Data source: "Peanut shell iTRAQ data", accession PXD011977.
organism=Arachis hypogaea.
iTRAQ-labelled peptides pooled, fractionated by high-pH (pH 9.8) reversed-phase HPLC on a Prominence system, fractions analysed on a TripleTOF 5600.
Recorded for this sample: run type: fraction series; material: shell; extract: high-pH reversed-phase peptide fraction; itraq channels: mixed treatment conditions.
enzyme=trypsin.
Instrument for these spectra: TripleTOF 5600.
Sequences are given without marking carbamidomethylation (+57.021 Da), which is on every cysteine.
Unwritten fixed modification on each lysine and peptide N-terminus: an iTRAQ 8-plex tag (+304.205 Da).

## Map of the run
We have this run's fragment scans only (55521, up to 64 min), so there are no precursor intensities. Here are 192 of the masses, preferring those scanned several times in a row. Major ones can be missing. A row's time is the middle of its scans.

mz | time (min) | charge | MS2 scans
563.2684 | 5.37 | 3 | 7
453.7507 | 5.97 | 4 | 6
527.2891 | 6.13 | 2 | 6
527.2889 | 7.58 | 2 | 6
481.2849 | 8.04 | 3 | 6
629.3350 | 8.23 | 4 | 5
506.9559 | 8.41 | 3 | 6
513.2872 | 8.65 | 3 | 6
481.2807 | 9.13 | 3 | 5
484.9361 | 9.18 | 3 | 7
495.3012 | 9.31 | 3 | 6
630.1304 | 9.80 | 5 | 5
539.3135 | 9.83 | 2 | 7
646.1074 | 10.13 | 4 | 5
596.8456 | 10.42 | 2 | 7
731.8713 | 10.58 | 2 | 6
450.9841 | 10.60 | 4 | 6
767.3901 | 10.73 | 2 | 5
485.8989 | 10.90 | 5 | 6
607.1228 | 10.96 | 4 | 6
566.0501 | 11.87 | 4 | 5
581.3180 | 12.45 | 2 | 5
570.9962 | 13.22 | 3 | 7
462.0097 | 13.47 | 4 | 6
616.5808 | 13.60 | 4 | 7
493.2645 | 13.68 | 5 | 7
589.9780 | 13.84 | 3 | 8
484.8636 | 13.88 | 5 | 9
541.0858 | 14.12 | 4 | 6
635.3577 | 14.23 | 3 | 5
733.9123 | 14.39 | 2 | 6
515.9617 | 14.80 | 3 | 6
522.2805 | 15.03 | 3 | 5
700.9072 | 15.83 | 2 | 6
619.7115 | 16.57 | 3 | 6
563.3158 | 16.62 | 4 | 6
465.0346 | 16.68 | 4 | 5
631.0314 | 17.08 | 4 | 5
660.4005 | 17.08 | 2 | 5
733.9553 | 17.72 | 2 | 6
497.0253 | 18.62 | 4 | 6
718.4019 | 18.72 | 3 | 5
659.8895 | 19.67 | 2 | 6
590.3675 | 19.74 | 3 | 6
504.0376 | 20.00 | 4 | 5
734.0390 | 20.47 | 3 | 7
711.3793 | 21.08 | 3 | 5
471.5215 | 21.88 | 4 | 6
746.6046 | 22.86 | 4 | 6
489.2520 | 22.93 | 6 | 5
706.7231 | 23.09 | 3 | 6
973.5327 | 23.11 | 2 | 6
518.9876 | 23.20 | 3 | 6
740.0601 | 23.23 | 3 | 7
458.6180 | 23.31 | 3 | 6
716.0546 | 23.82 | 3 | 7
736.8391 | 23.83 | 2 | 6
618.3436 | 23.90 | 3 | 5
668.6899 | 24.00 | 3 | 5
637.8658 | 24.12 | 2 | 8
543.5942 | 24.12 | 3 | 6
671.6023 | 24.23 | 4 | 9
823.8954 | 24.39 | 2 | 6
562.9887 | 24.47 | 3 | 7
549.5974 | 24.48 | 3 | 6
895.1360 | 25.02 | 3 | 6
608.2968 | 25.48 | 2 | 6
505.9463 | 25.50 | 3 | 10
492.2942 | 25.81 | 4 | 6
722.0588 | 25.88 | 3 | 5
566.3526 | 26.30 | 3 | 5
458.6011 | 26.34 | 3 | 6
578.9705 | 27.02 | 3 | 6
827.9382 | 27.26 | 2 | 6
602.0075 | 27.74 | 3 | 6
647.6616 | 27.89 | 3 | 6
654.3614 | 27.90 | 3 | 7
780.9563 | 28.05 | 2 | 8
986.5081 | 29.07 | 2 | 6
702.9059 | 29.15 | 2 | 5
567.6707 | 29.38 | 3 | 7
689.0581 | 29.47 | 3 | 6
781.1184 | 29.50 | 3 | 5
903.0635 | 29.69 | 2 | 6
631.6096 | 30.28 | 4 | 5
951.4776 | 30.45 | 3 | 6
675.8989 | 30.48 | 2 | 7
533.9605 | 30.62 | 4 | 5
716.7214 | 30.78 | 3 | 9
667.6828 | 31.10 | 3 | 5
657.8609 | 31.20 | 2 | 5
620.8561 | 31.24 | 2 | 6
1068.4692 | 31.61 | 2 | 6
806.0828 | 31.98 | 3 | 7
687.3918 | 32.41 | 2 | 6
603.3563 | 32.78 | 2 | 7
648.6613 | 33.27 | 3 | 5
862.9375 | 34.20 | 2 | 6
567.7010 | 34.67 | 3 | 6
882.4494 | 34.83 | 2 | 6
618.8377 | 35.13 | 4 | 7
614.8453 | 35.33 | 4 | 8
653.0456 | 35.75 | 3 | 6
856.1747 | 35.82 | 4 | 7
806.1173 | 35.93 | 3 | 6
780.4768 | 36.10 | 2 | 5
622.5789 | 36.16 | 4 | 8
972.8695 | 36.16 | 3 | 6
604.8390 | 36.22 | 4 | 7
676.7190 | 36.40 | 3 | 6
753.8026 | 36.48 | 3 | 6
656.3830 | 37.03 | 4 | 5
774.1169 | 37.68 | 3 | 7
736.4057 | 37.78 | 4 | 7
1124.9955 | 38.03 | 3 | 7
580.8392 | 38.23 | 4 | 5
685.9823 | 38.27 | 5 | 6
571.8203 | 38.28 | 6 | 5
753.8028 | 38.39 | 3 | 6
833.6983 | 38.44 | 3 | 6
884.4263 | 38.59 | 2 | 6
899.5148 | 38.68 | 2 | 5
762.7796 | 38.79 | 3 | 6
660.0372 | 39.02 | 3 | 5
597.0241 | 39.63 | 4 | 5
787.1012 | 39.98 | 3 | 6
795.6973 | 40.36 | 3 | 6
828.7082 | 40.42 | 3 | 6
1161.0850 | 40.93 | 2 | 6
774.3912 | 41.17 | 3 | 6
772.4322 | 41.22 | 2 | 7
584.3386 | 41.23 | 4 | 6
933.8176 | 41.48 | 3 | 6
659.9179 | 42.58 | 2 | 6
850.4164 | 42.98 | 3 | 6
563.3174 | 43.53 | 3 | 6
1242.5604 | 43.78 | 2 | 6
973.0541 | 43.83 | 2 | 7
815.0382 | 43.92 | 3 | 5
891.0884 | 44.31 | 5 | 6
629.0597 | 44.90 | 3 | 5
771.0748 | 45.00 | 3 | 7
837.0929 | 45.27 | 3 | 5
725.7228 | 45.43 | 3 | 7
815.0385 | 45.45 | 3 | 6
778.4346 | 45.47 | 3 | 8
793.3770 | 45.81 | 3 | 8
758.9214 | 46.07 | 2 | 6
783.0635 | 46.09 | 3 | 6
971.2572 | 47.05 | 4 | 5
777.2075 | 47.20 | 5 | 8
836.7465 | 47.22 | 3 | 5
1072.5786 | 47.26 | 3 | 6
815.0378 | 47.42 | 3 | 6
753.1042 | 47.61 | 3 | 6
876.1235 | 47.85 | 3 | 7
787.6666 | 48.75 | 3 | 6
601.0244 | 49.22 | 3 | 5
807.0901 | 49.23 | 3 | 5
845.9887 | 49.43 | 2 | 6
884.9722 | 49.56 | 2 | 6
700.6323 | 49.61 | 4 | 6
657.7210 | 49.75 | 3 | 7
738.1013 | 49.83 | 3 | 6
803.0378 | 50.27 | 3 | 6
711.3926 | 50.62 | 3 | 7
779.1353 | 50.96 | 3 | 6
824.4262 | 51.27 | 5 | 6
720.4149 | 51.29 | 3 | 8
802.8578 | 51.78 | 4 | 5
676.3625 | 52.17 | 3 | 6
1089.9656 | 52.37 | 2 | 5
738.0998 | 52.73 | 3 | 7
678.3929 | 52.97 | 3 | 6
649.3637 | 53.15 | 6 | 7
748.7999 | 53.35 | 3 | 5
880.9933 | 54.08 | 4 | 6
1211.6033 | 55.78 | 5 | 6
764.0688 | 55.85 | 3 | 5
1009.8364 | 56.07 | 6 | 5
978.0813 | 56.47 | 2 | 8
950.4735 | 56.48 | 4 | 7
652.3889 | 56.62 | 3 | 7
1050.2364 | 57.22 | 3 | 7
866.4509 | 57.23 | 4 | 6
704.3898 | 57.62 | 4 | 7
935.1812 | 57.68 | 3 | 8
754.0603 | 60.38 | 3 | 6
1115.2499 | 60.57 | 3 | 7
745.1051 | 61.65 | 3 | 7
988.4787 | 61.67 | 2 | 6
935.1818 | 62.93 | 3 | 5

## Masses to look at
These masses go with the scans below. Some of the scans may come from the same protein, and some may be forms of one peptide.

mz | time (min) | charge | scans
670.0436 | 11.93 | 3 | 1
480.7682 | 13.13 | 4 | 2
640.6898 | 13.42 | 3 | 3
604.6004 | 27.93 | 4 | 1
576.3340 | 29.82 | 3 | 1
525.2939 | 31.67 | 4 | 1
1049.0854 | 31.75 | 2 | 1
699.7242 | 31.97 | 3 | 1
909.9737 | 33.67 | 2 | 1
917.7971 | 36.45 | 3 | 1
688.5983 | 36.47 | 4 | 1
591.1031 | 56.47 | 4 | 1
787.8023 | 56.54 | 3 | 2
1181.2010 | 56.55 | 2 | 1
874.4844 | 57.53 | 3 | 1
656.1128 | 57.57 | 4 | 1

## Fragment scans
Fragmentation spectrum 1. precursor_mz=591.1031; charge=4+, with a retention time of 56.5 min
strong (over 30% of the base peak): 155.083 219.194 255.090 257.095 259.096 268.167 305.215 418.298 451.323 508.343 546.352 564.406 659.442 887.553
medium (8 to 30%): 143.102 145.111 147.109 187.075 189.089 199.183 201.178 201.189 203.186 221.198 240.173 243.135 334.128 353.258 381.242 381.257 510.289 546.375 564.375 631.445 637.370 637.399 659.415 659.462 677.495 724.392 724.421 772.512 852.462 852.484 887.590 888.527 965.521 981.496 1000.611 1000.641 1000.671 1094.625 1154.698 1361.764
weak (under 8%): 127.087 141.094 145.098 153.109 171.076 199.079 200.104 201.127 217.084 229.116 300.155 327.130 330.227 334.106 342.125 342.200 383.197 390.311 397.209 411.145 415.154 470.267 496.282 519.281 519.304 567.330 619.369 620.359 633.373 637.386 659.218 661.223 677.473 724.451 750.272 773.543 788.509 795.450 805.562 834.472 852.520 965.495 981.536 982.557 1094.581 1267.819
Top hit: IQLLDLPGIIEGASEGK (prob. 99%)
Fragment ions: internal LPG = 268.167; internal IEG = 300.155; whole tag = 305.215; b1 = 418.298; y1 = 451.323; y2 = 508.343; b2 = 546.352; y3-H2O = 619.369; y3-NH3 = 620.359; a3 = 631.445; y3 = 637.386; b3 = 659.442; y4 = 724.421; b4 = 772.512; y5 = 795.450; y6-H2O = 834.472; y6 = 852.462; b5 = 887.553; y7 = 981.496; b6 = 1000.641; y8 = 1094.581; b8 = 1154.698; y11 = 1361.764

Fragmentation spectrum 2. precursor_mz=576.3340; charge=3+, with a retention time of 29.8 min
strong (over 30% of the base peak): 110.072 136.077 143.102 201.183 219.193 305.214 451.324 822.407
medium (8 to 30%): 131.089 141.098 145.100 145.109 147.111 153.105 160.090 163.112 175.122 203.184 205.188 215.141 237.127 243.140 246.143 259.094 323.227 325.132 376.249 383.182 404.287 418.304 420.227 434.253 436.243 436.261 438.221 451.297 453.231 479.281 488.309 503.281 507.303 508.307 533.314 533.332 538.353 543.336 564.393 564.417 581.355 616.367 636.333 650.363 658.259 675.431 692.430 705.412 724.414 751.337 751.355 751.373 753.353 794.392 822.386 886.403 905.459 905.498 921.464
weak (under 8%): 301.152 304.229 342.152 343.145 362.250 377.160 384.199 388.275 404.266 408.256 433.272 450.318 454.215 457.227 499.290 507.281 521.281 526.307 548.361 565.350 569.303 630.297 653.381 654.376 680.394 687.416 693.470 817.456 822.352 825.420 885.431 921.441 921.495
Top hit: MAEDAVLELK (prob. 90%)
Fragment ions: whole tag = 305.214; a1 = 408.256; b1 = 436.261; y1 = 451.324; b2 = 507.281; y2 = 564.393; b3 = 636.333; y3-H2O = 675.431; b4 = 751.355; b5 = 822.386; b6 = 921.464

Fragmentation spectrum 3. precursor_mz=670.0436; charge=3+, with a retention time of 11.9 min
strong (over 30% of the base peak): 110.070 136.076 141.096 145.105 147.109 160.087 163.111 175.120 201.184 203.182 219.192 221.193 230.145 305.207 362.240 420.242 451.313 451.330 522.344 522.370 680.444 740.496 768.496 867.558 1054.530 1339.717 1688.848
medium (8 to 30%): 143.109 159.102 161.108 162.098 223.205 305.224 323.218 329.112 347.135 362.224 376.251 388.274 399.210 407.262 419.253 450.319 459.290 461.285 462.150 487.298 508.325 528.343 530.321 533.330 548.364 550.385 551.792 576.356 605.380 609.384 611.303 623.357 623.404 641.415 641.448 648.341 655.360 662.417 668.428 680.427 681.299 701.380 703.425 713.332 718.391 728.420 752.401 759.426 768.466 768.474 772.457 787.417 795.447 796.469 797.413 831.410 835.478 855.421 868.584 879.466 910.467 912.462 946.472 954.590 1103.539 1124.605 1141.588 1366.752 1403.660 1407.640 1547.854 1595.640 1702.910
Top hit: GPPLVVSGSDDGTAK (prob. 99%)
Fragment ions: b1 = 362.240; y1 = 451.313; b2 = 459.290; a3 = 528.343; y3-H2O = 605.380; y3 = 623.404; y4-H2O = 662.417; y4 = 680.427; y12-NH3^2 = 718.391; a5 = 740.496; b5 = 768.496; y5 = 795.447; b6 = 867.558; y6 = 910.467; b7 = 954.590; y8 = 1054.530; y11 = 1339.717

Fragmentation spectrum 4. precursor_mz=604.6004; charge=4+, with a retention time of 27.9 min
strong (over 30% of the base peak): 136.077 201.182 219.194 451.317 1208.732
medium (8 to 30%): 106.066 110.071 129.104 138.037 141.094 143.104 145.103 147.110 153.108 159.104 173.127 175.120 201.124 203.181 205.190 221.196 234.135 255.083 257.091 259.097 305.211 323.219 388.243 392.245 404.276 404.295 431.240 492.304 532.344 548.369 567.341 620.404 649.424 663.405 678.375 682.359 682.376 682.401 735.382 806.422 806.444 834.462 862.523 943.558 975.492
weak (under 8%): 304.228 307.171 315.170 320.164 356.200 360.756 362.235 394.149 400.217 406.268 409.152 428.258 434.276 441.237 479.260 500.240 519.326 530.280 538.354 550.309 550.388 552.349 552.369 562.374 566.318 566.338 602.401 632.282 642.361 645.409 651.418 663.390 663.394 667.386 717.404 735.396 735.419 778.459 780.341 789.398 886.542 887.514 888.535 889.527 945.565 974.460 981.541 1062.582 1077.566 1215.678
Top hit: SGTQGALTGVGISIGYPTK (prob. 99%)
Fragment ions: imm Y = 136.077; whole tag = 305.211; b1 = 392.245; y1 = 451.317; b3 = 550.309; y2 = 552.369; y3 = 649.424; b4 = 678.375; b5 = 735.396; b6-NH3 = 789.398; b6 = 806.422; b9 = 1077.566; b11-H2O = 1215.678

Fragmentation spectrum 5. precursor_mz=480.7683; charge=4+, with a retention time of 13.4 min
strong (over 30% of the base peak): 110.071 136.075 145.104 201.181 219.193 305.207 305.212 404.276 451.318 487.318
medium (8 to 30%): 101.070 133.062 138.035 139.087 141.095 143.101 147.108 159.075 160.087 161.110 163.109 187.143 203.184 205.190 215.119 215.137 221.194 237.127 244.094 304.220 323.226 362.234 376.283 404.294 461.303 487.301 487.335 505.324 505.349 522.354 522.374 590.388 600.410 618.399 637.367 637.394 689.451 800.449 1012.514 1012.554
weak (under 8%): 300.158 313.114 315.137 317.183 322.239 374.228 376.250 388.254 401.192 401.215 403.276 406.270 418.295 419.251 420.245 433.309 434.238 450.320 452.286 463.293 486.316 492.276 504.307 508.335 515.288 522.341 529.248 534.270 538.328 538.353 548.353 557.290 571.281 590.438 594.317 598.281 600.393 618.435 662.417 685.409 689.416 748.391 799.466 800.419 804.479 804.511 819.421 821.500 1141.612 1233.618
Top hit: VTLADQSTYDAK (prob. 99%)
Fragment ions: imm Q = 101.070; imm Y = 136.075; internal LAD = 300.158; whole tag = 305.212; a1 = 376.283; b1 = 404.276; y1-H2O = 433.309; y1 = 451.318; b2-H2O = 487.318; b2 = 505.324; y2 = 522.354; b3-H2O = 600.410; y3 = 637.394; b4 = 689.451; y4 = 800.449; b5 = 804.479

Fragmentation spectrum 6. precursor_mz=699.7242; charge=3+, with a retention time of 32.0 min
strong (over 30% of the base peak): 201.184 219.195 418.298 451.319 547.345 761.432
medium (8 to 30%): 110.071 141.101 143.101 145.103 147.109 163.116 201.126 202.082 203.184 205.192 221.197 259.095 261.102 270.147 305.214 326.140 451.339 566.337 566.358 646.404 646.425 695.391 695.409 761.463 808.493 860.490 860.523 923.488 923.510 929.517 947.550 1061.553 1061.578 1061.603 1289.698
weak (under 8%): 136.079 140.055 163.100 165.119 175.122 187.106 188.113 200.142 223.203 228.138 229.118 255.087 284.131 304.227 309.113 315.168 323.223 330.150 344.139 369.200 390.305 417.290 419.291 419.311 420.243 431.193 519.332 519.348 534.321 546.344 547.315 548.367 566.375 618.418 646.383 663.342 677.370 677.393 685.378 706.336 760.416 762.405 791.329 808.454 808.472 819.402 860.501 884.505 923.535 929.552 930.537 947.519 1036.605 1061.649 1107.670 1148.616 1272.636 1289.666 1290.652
Top hit: IEVDVSNLDIEDK (prob. 99%)
Fragment ions: whole tag = 305.214; internal SNL = 315.168; a1 = 390.305; b1 = 418.298; y1 = 451.319; a2 = 519.348; b2 = 547.345; y2 = 566.337; a3 = 618.418; b3 = 646.404; y3-H2O = 677.370; y3 = 695.391; b4 = 761.432; y4 = 808.472; b5 = 860.501; y5 = 923.488; b6-H2O = 929.517; b6 = 947.550; b7 = 1061.578; b9 = 1289.698

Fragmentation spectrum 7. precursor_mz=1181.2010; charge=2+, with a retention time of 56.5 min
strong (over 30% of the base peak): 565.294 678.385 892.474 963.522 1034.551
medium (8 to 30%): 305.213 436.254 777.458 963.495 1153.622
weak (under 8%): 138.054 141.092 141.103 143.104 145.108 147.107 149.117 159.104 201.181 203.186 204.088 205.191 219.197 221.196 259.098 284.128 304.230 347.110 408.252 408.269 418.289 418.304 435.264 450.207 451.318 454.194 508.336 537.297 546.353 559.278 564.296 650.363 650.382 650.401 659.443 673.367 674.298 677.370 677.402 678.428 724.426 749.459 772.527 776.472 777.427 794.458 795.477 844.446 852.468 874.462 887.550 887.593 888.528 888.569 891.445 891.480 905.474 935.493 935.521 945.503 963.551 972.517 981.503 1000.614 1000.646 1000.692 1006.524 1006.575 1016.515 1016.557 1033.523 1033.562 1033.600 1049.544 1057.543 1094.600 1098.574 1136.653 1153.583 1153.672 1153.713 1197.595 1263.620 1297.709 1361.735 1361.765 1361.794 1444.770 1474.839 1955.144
Same neutral mass as scan 1, in a different charge state and at about the same time. Shared peaks include that scan's b6, y1, y2, y4, y6, y7, y8 and y11.
Top hit: IQLLDLPGIIEGASEGK (prob. 90%)
Fragment ions: whole tag = 305.213; b1 = 418.304; y1 = 451.318; y2 = 508.336; b2 = 546.353; b3 = 659.443; y4 = 724.426; b4 = 772.527; y5-H2O = 777.427; y6 = 852.468; b5 = 887.550; y7-H2O = 963.495; y16-H2O^2 = 963.551; y7 = 981.503; b6 = 1000.646; y8 = 1094.600; y11 = 1361.765; y12 = 1474.839

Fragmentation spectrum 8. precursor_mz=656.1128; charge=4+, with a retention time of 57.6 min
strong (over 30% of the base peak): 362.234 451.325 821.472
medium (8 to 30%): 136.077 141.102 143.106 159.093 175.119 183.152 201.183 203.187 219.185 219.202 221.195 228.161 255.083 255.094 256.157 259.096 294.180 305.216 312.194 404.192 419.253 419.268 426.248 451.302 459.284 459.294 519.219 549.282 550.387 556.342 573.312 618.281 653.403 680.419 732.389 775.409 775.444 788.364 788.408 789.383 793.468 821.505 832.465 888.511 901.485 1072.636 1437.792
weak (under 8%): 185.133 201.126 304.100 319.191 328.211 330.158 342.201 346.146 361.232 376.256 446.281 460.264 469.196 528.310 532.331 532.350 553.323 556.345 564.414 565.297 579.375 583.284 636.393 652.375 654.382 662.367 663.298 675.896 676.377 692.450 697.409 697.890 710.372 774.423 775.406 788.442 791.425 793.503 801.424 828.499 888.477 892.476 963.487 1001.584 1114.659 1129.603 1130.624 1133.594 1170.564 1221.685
Top hit: GPPPPAPLTNFVEVIGIVDNDR (prob. 99%)
Fragment ions: y1 = 175.119; whole tag = 305.216; internal PLT = 312.194; b1 = 362.234; y3 = 404.192; b2 = 459.284; y4 = 519.219; b3 = 556.342; y10^2 = 565.297; y5 = 618.281; b4 = 653.403; b6 = 821.472; y16-NH3^2 = 892.476; y8 = 901.485; b9-H2O = 1114.659; y10 = 1129.603; y21^2 = 1130.624

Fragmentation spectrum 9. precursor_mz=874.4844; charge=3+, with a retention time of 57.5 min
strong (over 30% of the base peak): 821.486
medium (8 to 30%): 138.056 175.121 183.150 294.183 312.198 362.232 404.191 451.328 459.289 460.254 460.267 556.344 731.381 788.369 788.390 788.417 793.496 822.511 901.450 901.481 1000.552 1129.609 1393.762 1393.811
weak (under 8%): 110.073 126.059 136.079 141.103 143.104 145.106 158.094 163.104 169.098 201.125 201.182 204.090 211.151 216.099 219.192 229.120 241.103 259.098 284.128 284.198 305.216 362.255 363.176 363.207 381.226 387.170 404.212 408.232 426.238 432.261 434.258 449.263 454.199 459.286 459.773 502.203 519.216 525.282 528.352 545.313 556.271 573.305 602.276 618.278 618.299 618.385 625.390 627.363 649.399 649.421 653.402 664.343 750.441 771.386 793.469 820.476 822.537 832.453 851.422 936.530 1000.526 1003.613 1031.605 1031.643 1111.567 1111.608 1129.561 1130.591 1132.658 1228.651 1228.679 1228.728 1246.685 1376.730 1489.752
The same neutral mass as scan 8, at another charge and at about the same time. Shared peaks include scan 8's b3, b4, b6, y1, y3, y4, y5 and y8.
Top hit: GPPPPAPLTNFVEVIGIVDNDR (prob. 99%)
Fragment ions: internal PA-CO = 141.103; y1-NH3 = 158.094; internal PA = 169.098; y1 = 175.121; internal TN = 216.099; internal IGI = 284.198; b1 = 362.232; y3-NH3 = 387.170; y3 = 404.191; b2 = 459.286; internal PPPPA = 460.254; y4 = 519.216; a3 = 528.352; b3 = 556.344; internal PLTNF = 573.305; y5 = 618.278; b4 = 653.402; y6 = 731.381; b5 = 750.441; y7 = 788.390; b6 = 821.486; y8 = 901.481; y9 = 1000.552; b8 = 1031.605; y10-H2O = 1111.567; y21^2 = 1130.591; b9 = 1132.658; y11 = 1228.651; b10-H2O = 1228.679; b10 = 1246.685; b11-NH3 = 1376.730; b11 = 1393.762; y13 = 1489.752

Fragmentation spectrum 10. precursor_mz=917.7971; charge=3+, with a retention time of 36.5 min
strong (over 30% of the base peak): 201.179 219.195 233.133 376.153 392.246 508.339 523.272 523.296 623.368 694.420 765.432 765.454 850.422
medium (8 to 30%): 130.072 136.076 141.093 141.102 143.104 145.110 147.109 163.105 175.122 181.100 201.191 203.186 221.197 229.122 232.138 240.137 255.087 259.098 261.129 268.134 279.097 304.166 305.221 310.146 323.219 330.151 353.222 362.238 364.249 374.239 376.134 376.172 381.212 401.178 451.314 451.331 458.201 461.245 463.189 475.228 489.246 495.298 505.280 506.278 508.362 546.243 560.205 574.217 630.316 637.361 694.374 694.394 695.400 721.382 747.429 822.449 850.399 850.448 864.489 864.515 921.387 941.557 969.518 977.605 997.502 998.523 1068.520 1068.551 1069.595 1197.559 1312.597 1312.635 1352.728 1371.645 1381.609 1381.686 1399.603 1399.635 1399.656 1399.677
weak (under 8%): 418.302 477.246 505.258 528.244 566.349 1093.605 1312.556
Top hit: SMPTEFAEDSPYDLVAADGK (prob. 99%)
Fragment ions: imm Y = 136.076; a1 = 364.249; b1 = 392.246; y1 = 451.314; a2 = 495.298; b2-H2O = 505.280; y2 = 508.339; y3 = 623.368; y4 = 694.394; b4 = 721.382; y5-H2O = 747.429; y5 = 765.432; b5 = 850.422; y6 = 864.515; y7 = 977.605; b6 = 997.502; b7 = 1068.520; b8 = 1197.559; b9 = 1312.597; y10 = 1352.728; b10-H2O = 1381.609; b10 = 1399.635

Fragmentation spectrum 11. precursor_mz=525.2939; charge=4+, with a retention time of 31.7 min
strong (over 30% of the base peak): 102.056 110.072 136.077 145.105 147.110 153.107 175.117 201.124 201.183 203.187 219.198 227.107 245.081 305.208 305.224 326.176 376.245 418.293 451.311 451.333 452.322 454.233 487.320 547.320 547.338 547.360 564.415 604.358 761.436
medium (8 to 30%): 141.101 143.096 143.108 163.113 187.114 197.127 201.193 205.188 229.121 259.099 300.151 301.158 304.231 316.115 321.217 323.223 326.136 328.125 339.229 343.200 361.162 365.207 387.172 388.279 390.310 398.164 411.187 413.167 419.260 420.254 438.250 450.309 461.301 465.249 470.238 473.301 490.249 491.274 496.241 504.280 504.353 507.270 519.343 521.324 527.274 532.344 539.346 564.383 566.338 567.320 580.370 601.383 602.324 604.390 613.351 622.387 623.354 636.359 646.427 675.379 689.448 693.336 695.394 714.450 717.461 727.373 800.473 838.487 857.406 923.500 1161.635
Top hit: IEVDVSNLDIEDK selected as M+1 (prob. 60%); or IEVDVSN[+0.9840]LDIEDK (prob. 20%)
A deamidated peptide is hard to tell from a heavier isotope of the unmodified one.
Fragment ions, assuming the first: imm E = 102.056; b1 = 418.293; y1 = 451.311; a2 = 519.343; b2 = 547.338; y2 = 566.338; y3 = 695.394; b4 = 761.436; y5 = 923.500

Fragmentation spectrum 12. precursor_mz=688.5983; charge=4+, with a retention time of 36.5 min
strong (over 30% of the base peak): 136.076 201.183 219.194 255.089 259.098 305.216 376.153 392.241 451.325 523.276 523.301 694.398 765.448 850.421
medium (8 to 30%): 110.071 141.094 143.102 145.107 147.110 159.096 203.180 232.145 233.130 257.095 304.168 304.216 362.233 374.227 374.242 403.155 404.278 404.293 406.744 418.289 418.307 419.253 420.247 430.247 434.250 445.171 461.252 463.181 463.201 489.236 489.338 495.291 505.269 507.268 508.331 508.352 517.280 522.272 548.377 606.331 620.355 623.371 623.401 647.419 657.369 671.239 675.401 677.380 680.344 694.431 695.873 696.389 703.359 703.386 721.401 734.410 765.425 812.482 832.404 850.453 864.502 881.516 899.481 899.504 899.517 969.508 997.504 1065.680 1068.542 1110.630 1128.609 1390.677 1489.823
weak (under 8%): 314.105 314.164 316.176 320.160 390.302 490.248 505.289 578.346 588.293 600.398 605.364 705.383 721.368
The same neutral mass as scan 10, in a different charge state and at about the same time. Shared peaks include scan 10's b6, b7, y1, y2, y3, y4, y5 and y6.
Top hit: SMPTEFAEDSPYDLVAADGK (prob. 99%)
Fragment ions: imm Y = 136.076; b1 = 392.241; y1 = 451.325; internal FAED = 463.181; a2 = 495.291; b2-H2O = 505.269; y2 = 508.331; b2 = 523.276; y3-H2O = 605.364; y3-NH3 = 606.331; y3 = 623.371; y4-NH3 = 677.380; y4 = 694.398; b4-H2O = 703.386; b4 = 721.368; y5 = 765.448; b5-H2O = 832.404; b5 = 850.421; y6 = 864.502; b6 = 997.504; b7 = 1068.542

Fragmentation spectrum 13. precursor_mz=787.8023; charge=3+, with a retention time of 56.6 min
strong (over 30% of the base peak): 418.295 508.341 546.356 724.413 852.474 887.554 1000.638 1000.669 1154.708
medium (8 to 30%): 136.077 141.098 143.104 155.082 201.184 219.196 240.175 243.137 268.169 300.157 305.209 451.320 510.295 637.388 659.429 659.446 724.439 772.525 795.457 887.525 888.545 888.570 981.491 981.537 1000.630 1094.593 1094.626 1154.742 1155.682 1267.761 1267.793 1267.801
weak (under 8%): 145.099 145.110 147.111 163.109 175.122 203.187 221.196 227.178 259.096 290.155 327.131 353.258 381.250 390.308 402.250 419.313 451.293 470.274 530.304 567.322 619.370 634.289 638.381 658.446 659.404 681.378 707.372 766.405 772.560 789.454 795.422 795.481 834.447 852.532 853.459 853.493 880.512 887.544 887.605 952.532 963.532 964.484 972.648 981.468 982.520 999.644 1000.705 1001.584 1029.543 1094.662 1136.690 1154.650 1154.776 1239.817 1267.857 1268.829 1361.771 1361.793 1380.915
The same neutral mass as scan 1, in a different charge state and at about the same time. The peaks in common include scan 1's y1, y2, y3, y4, y5, y6, y8 and y11.
Top hit: IQLLDLPGIIEGASEGK (prob. 99%)
Fragment ions: internal PG = 155.082; internal LL = 227.178; internal IEG = 300.157; internal LPGI = 381.250; a1 = 390.308; b1 = 418.295; y1 = 451.320; y2 = 508.341; internal PGIIE = 510.295; b2 = 546.356; y3-H2O = 619.370; y3 = 637.388; b3 = 659.446; y11^2 = 681.378; y4 = 724.413; b4 = 772.525; y5 = 795.457; y6 = 852.474; b5 = 887.554; y16-H2O^2 = 963.532; y7-NH3 = 964.484; b6 = 1000.638; y8 = 1094.593; b8-H2O = 1136.690; b8 = 1154.708; b9 = 1267.793; y11 = 1361.771

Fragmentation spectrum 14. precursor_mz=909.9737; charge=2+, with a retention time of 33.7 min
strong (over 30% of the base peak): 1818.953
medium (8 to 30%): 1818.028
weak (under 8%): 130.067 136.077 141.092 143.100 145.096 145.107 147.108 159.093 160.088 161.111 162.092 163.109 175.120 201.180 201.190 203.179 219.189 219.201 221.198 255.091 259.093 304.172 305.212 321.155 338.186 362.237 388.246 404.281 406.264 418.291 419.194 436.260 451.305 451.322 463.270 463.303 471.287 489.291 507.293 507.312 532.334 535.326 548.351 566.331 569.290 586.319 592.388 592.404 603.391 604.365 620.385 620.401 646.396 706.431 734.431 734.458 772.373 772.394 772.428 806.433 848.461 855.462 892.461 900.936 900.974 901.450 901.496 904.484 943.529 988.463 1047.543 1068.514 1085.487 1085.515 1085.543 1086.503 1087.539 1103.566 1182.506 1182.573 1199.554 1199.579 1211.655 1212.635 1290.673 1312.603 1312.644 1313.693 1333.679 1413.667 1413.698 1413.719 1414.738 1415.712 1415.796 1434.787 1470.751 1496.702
Top hit: TTLNPSEWTFYR (prob. 99%)
Fragment ions: imm Y = 136.077; imm W = 159.093; y1 = 175.120; whole tag = 305.212; y2-NH3 = 321.155; y2 = 338.186; b1 = 406.264; b2-H2O = 489.291; b2 = 507.312; a3 = 592.404; b3 = 620.385; b4 = 734.431; y5 = 772.373; precursor-H2O^2 = 900.974; precursor-NH3^2 = 901.450; b6-NH3 = 901.496; y7 = 988.463; b7 = 1047.543; y8 = 1085.515; y9-NH3 = 1182.506; y9 = 1199.554; y10 = 1312.644; y11 = 1413.667; precursor = 1818.953

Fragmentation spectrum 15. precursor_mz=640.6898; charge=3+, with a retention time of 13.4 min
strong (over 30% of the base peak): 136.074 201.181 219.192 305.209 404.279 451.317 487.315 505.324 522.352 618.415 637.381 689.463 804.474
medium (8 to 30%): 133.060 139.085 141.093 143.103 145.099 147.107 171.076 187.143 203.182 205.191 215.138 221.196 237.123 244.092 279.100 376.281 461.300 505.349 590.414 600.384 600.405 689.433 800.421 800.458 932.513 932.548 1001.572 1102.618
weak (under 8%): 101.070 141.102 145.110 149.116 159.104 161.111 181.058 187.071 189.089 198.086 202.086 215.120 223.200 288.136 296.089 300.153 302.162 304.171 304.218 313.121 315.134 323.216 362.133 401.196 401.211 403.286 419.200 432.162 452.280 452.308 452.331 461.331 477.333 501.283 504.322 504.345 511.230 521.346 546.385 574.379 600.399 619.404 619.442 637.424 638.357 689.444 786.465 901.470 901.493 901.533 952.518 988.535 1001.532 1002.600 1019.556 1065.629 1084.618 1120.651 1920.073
The same neutral mass as scan 5, at another charge and at about the same time. Recurring here: scan 5's b1, b2, b4, b5, y1, y2, y3 and y4.
Top hit: VTLADQSTYDAK (prob. 99%)
Fragment ions: imm Q = 101.070; imm Y = 136.074; internal AD = 187.071; internal TL-CO = 187.143; internal TL = 215.138; internal DQ = 244.092; internal LAD = 300.153; whole tag = 305.209; a1 = 376.281; b1 = 404.279; y1 = 451.317; a2 = 477.333; b2-H2O = 487.315; y2-H2O = 504.345; b2 = 505.324; y2 = 522.352; a3 = 590.414; b3-H2O = 600.405; b3 = 618.415; y3 = 637.381; b4 = 689.444; b5-H2O = 786.465; y4 = 800.458; b5 = 804.474; y5 = 901.493; b6 = 932.548; y6 = 988.535; b7-H2O = 1001.572; b7 = 1019.556; b8-H2O = 1102.618

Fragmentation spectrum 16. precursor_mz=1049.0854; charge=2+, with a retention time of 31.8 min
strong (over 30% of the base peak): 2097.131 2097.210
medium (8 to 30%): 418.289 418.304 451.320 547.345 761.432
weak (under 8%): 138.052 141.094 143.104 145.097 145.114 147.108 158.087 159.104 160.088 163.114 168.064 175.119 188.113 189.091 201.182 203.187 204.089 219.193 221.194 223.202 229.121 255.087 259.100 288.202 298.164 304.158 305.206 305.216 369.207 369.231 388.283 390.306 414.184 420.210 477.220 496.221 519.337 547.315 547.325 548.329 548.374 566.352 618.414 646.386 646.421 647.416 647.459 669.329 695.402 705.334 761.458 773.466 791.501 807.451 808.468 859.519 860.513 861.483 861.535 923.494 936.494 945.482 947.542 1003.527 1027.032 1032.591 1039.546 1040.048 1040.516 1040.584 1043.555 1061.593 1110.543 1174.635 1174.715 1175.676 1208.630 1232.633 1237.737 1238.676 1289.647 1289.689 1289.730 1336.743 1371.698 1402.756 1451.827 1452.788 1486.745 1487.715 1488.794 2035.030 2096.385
Same neutral mass as scan 6, in a different charge state and at about the same time. Shared peaks include that scan's b5, b6, b7, b9, y1, y3, y4 and y5.
Top hit: IEVDVSNLDIEDK (prob. 99%)
Fragment ions: whole tag = 305.216; a1 = 390.306; b1 = 418.304; y1 = 451.320; a2 = 519.337; b2 = 547.345; y2-H2O = 548.329; y2 = 566.352; a3 = 618.414; b3 = 646.421; y3 = 695.402; b4 = 761.432; y4 = 808.468; b5 = 860.513; y5 = 923.494; b6 = 947.542; precursor-NH3^2 = 1040.584; b7-H2O = 1043.555; b7 = 1061.593; b9 = 1289.689; y9 = 1336.743; b10 = 1402.756

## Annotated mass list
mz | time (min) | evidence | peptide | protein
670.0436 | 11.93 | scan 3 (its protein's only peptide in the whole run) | GPPLVVSGSDDGTAK | Uncharacterized protein (A0A445CSB3) (rests on one peptide)
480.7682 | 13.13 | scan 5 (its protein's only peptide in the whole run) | VTLADQSTYDAK | PDZ domain-containing protein (A0A445D108) (rests on one peptide)
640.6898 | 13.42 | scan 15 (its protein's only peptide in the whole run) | VTLADQSTYDAK | PDZ domain-containing protein (A0A445D108) (rests on one peptide)
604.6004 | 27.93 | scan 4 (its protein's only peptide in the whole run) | SGTQGALTGVGISIGYPTK | C-terminal processing peptidase (A0A444XR21) (rests on one peptide)
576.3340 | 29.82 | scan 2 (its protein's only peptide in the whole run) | MAEDAVLELK | HpcH/HpaI aldolase/citrate lyase domain-containing protein (A0A445DKW1) (rests on one peptide)
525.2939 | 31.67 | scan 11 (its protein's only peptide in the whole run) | IEVDVSNLDIEDK selected as M+1 (uncertain) | Large ribosomal subunit protein bL25 beta domain-containing protein (A0A445EXI7), if the peptide is right (rests on one peptide)
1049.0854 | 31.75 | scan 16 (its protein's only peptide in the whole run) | IEVDVSNLDIEDK | Large ribosomal subunit protein bL25 beta domain-containing protein (A0A445EXI7) (rests on one peptide)
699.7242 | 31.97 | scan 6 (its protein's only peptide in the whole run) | IEVDVSNLDIEDK | Large ribosomal subunit protein bL25 beta domain-containing protein (A0A445EXI7) (rests on one peptide)
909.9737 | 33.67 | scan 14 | TTLNPSEWTFYR | SGNH hydrolase-type esterase domain-containing protein (A0A444X297)
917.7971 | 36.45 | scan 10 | SMPTEFAEDSPYDLVAADGK | SGNH hydrolase-type esterase domain-containing protein (A0A444X297)
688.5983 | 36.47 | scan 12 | SMPTEFAEDSPYDLVAADGK | SGNH hydrolase-type esterase domain-containing protein (A0A444X297)
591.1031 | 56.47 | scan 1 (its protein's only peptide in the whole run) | IQLLDLPGIIEGASEGK | Developmentally-regulated G-protein (A0A444XHH6) (rests on one peptide)
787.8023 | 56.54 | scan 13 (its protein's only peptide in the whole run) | IQLLDLPGIIEGASEGK | Developmentally-regulated G-protein (A0A444XHH6) (rests on one peptide)
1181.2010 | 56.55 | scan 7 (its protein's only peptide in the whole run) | IQLLDLPGIIEGASEGK | Developmentally-regulated G-protein (A0A444XHH6) (rests on one peptide)
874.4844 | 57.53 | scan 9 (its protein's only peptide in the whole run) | GPPPPAPLTNFVEVIGIVDNDR | Replication protein A 14 kDa subunit B (A0A444YPT4) (rests on one peptide)
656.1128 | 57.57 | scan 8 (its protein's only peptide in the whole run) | GPPPPAPLTNFVEVIGIVDNDR | Replication protein A 14 kDa subunit B (A0A444YPT4) (rests on one peptide)

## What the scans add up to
- Scans 10, 12 and 14: 2 peptides of SGNH hydrolase-type esterase domain-containing protein (Ahy_B10g102664, A0A444X297). These scans cover residues 220-251 of its 256 residues.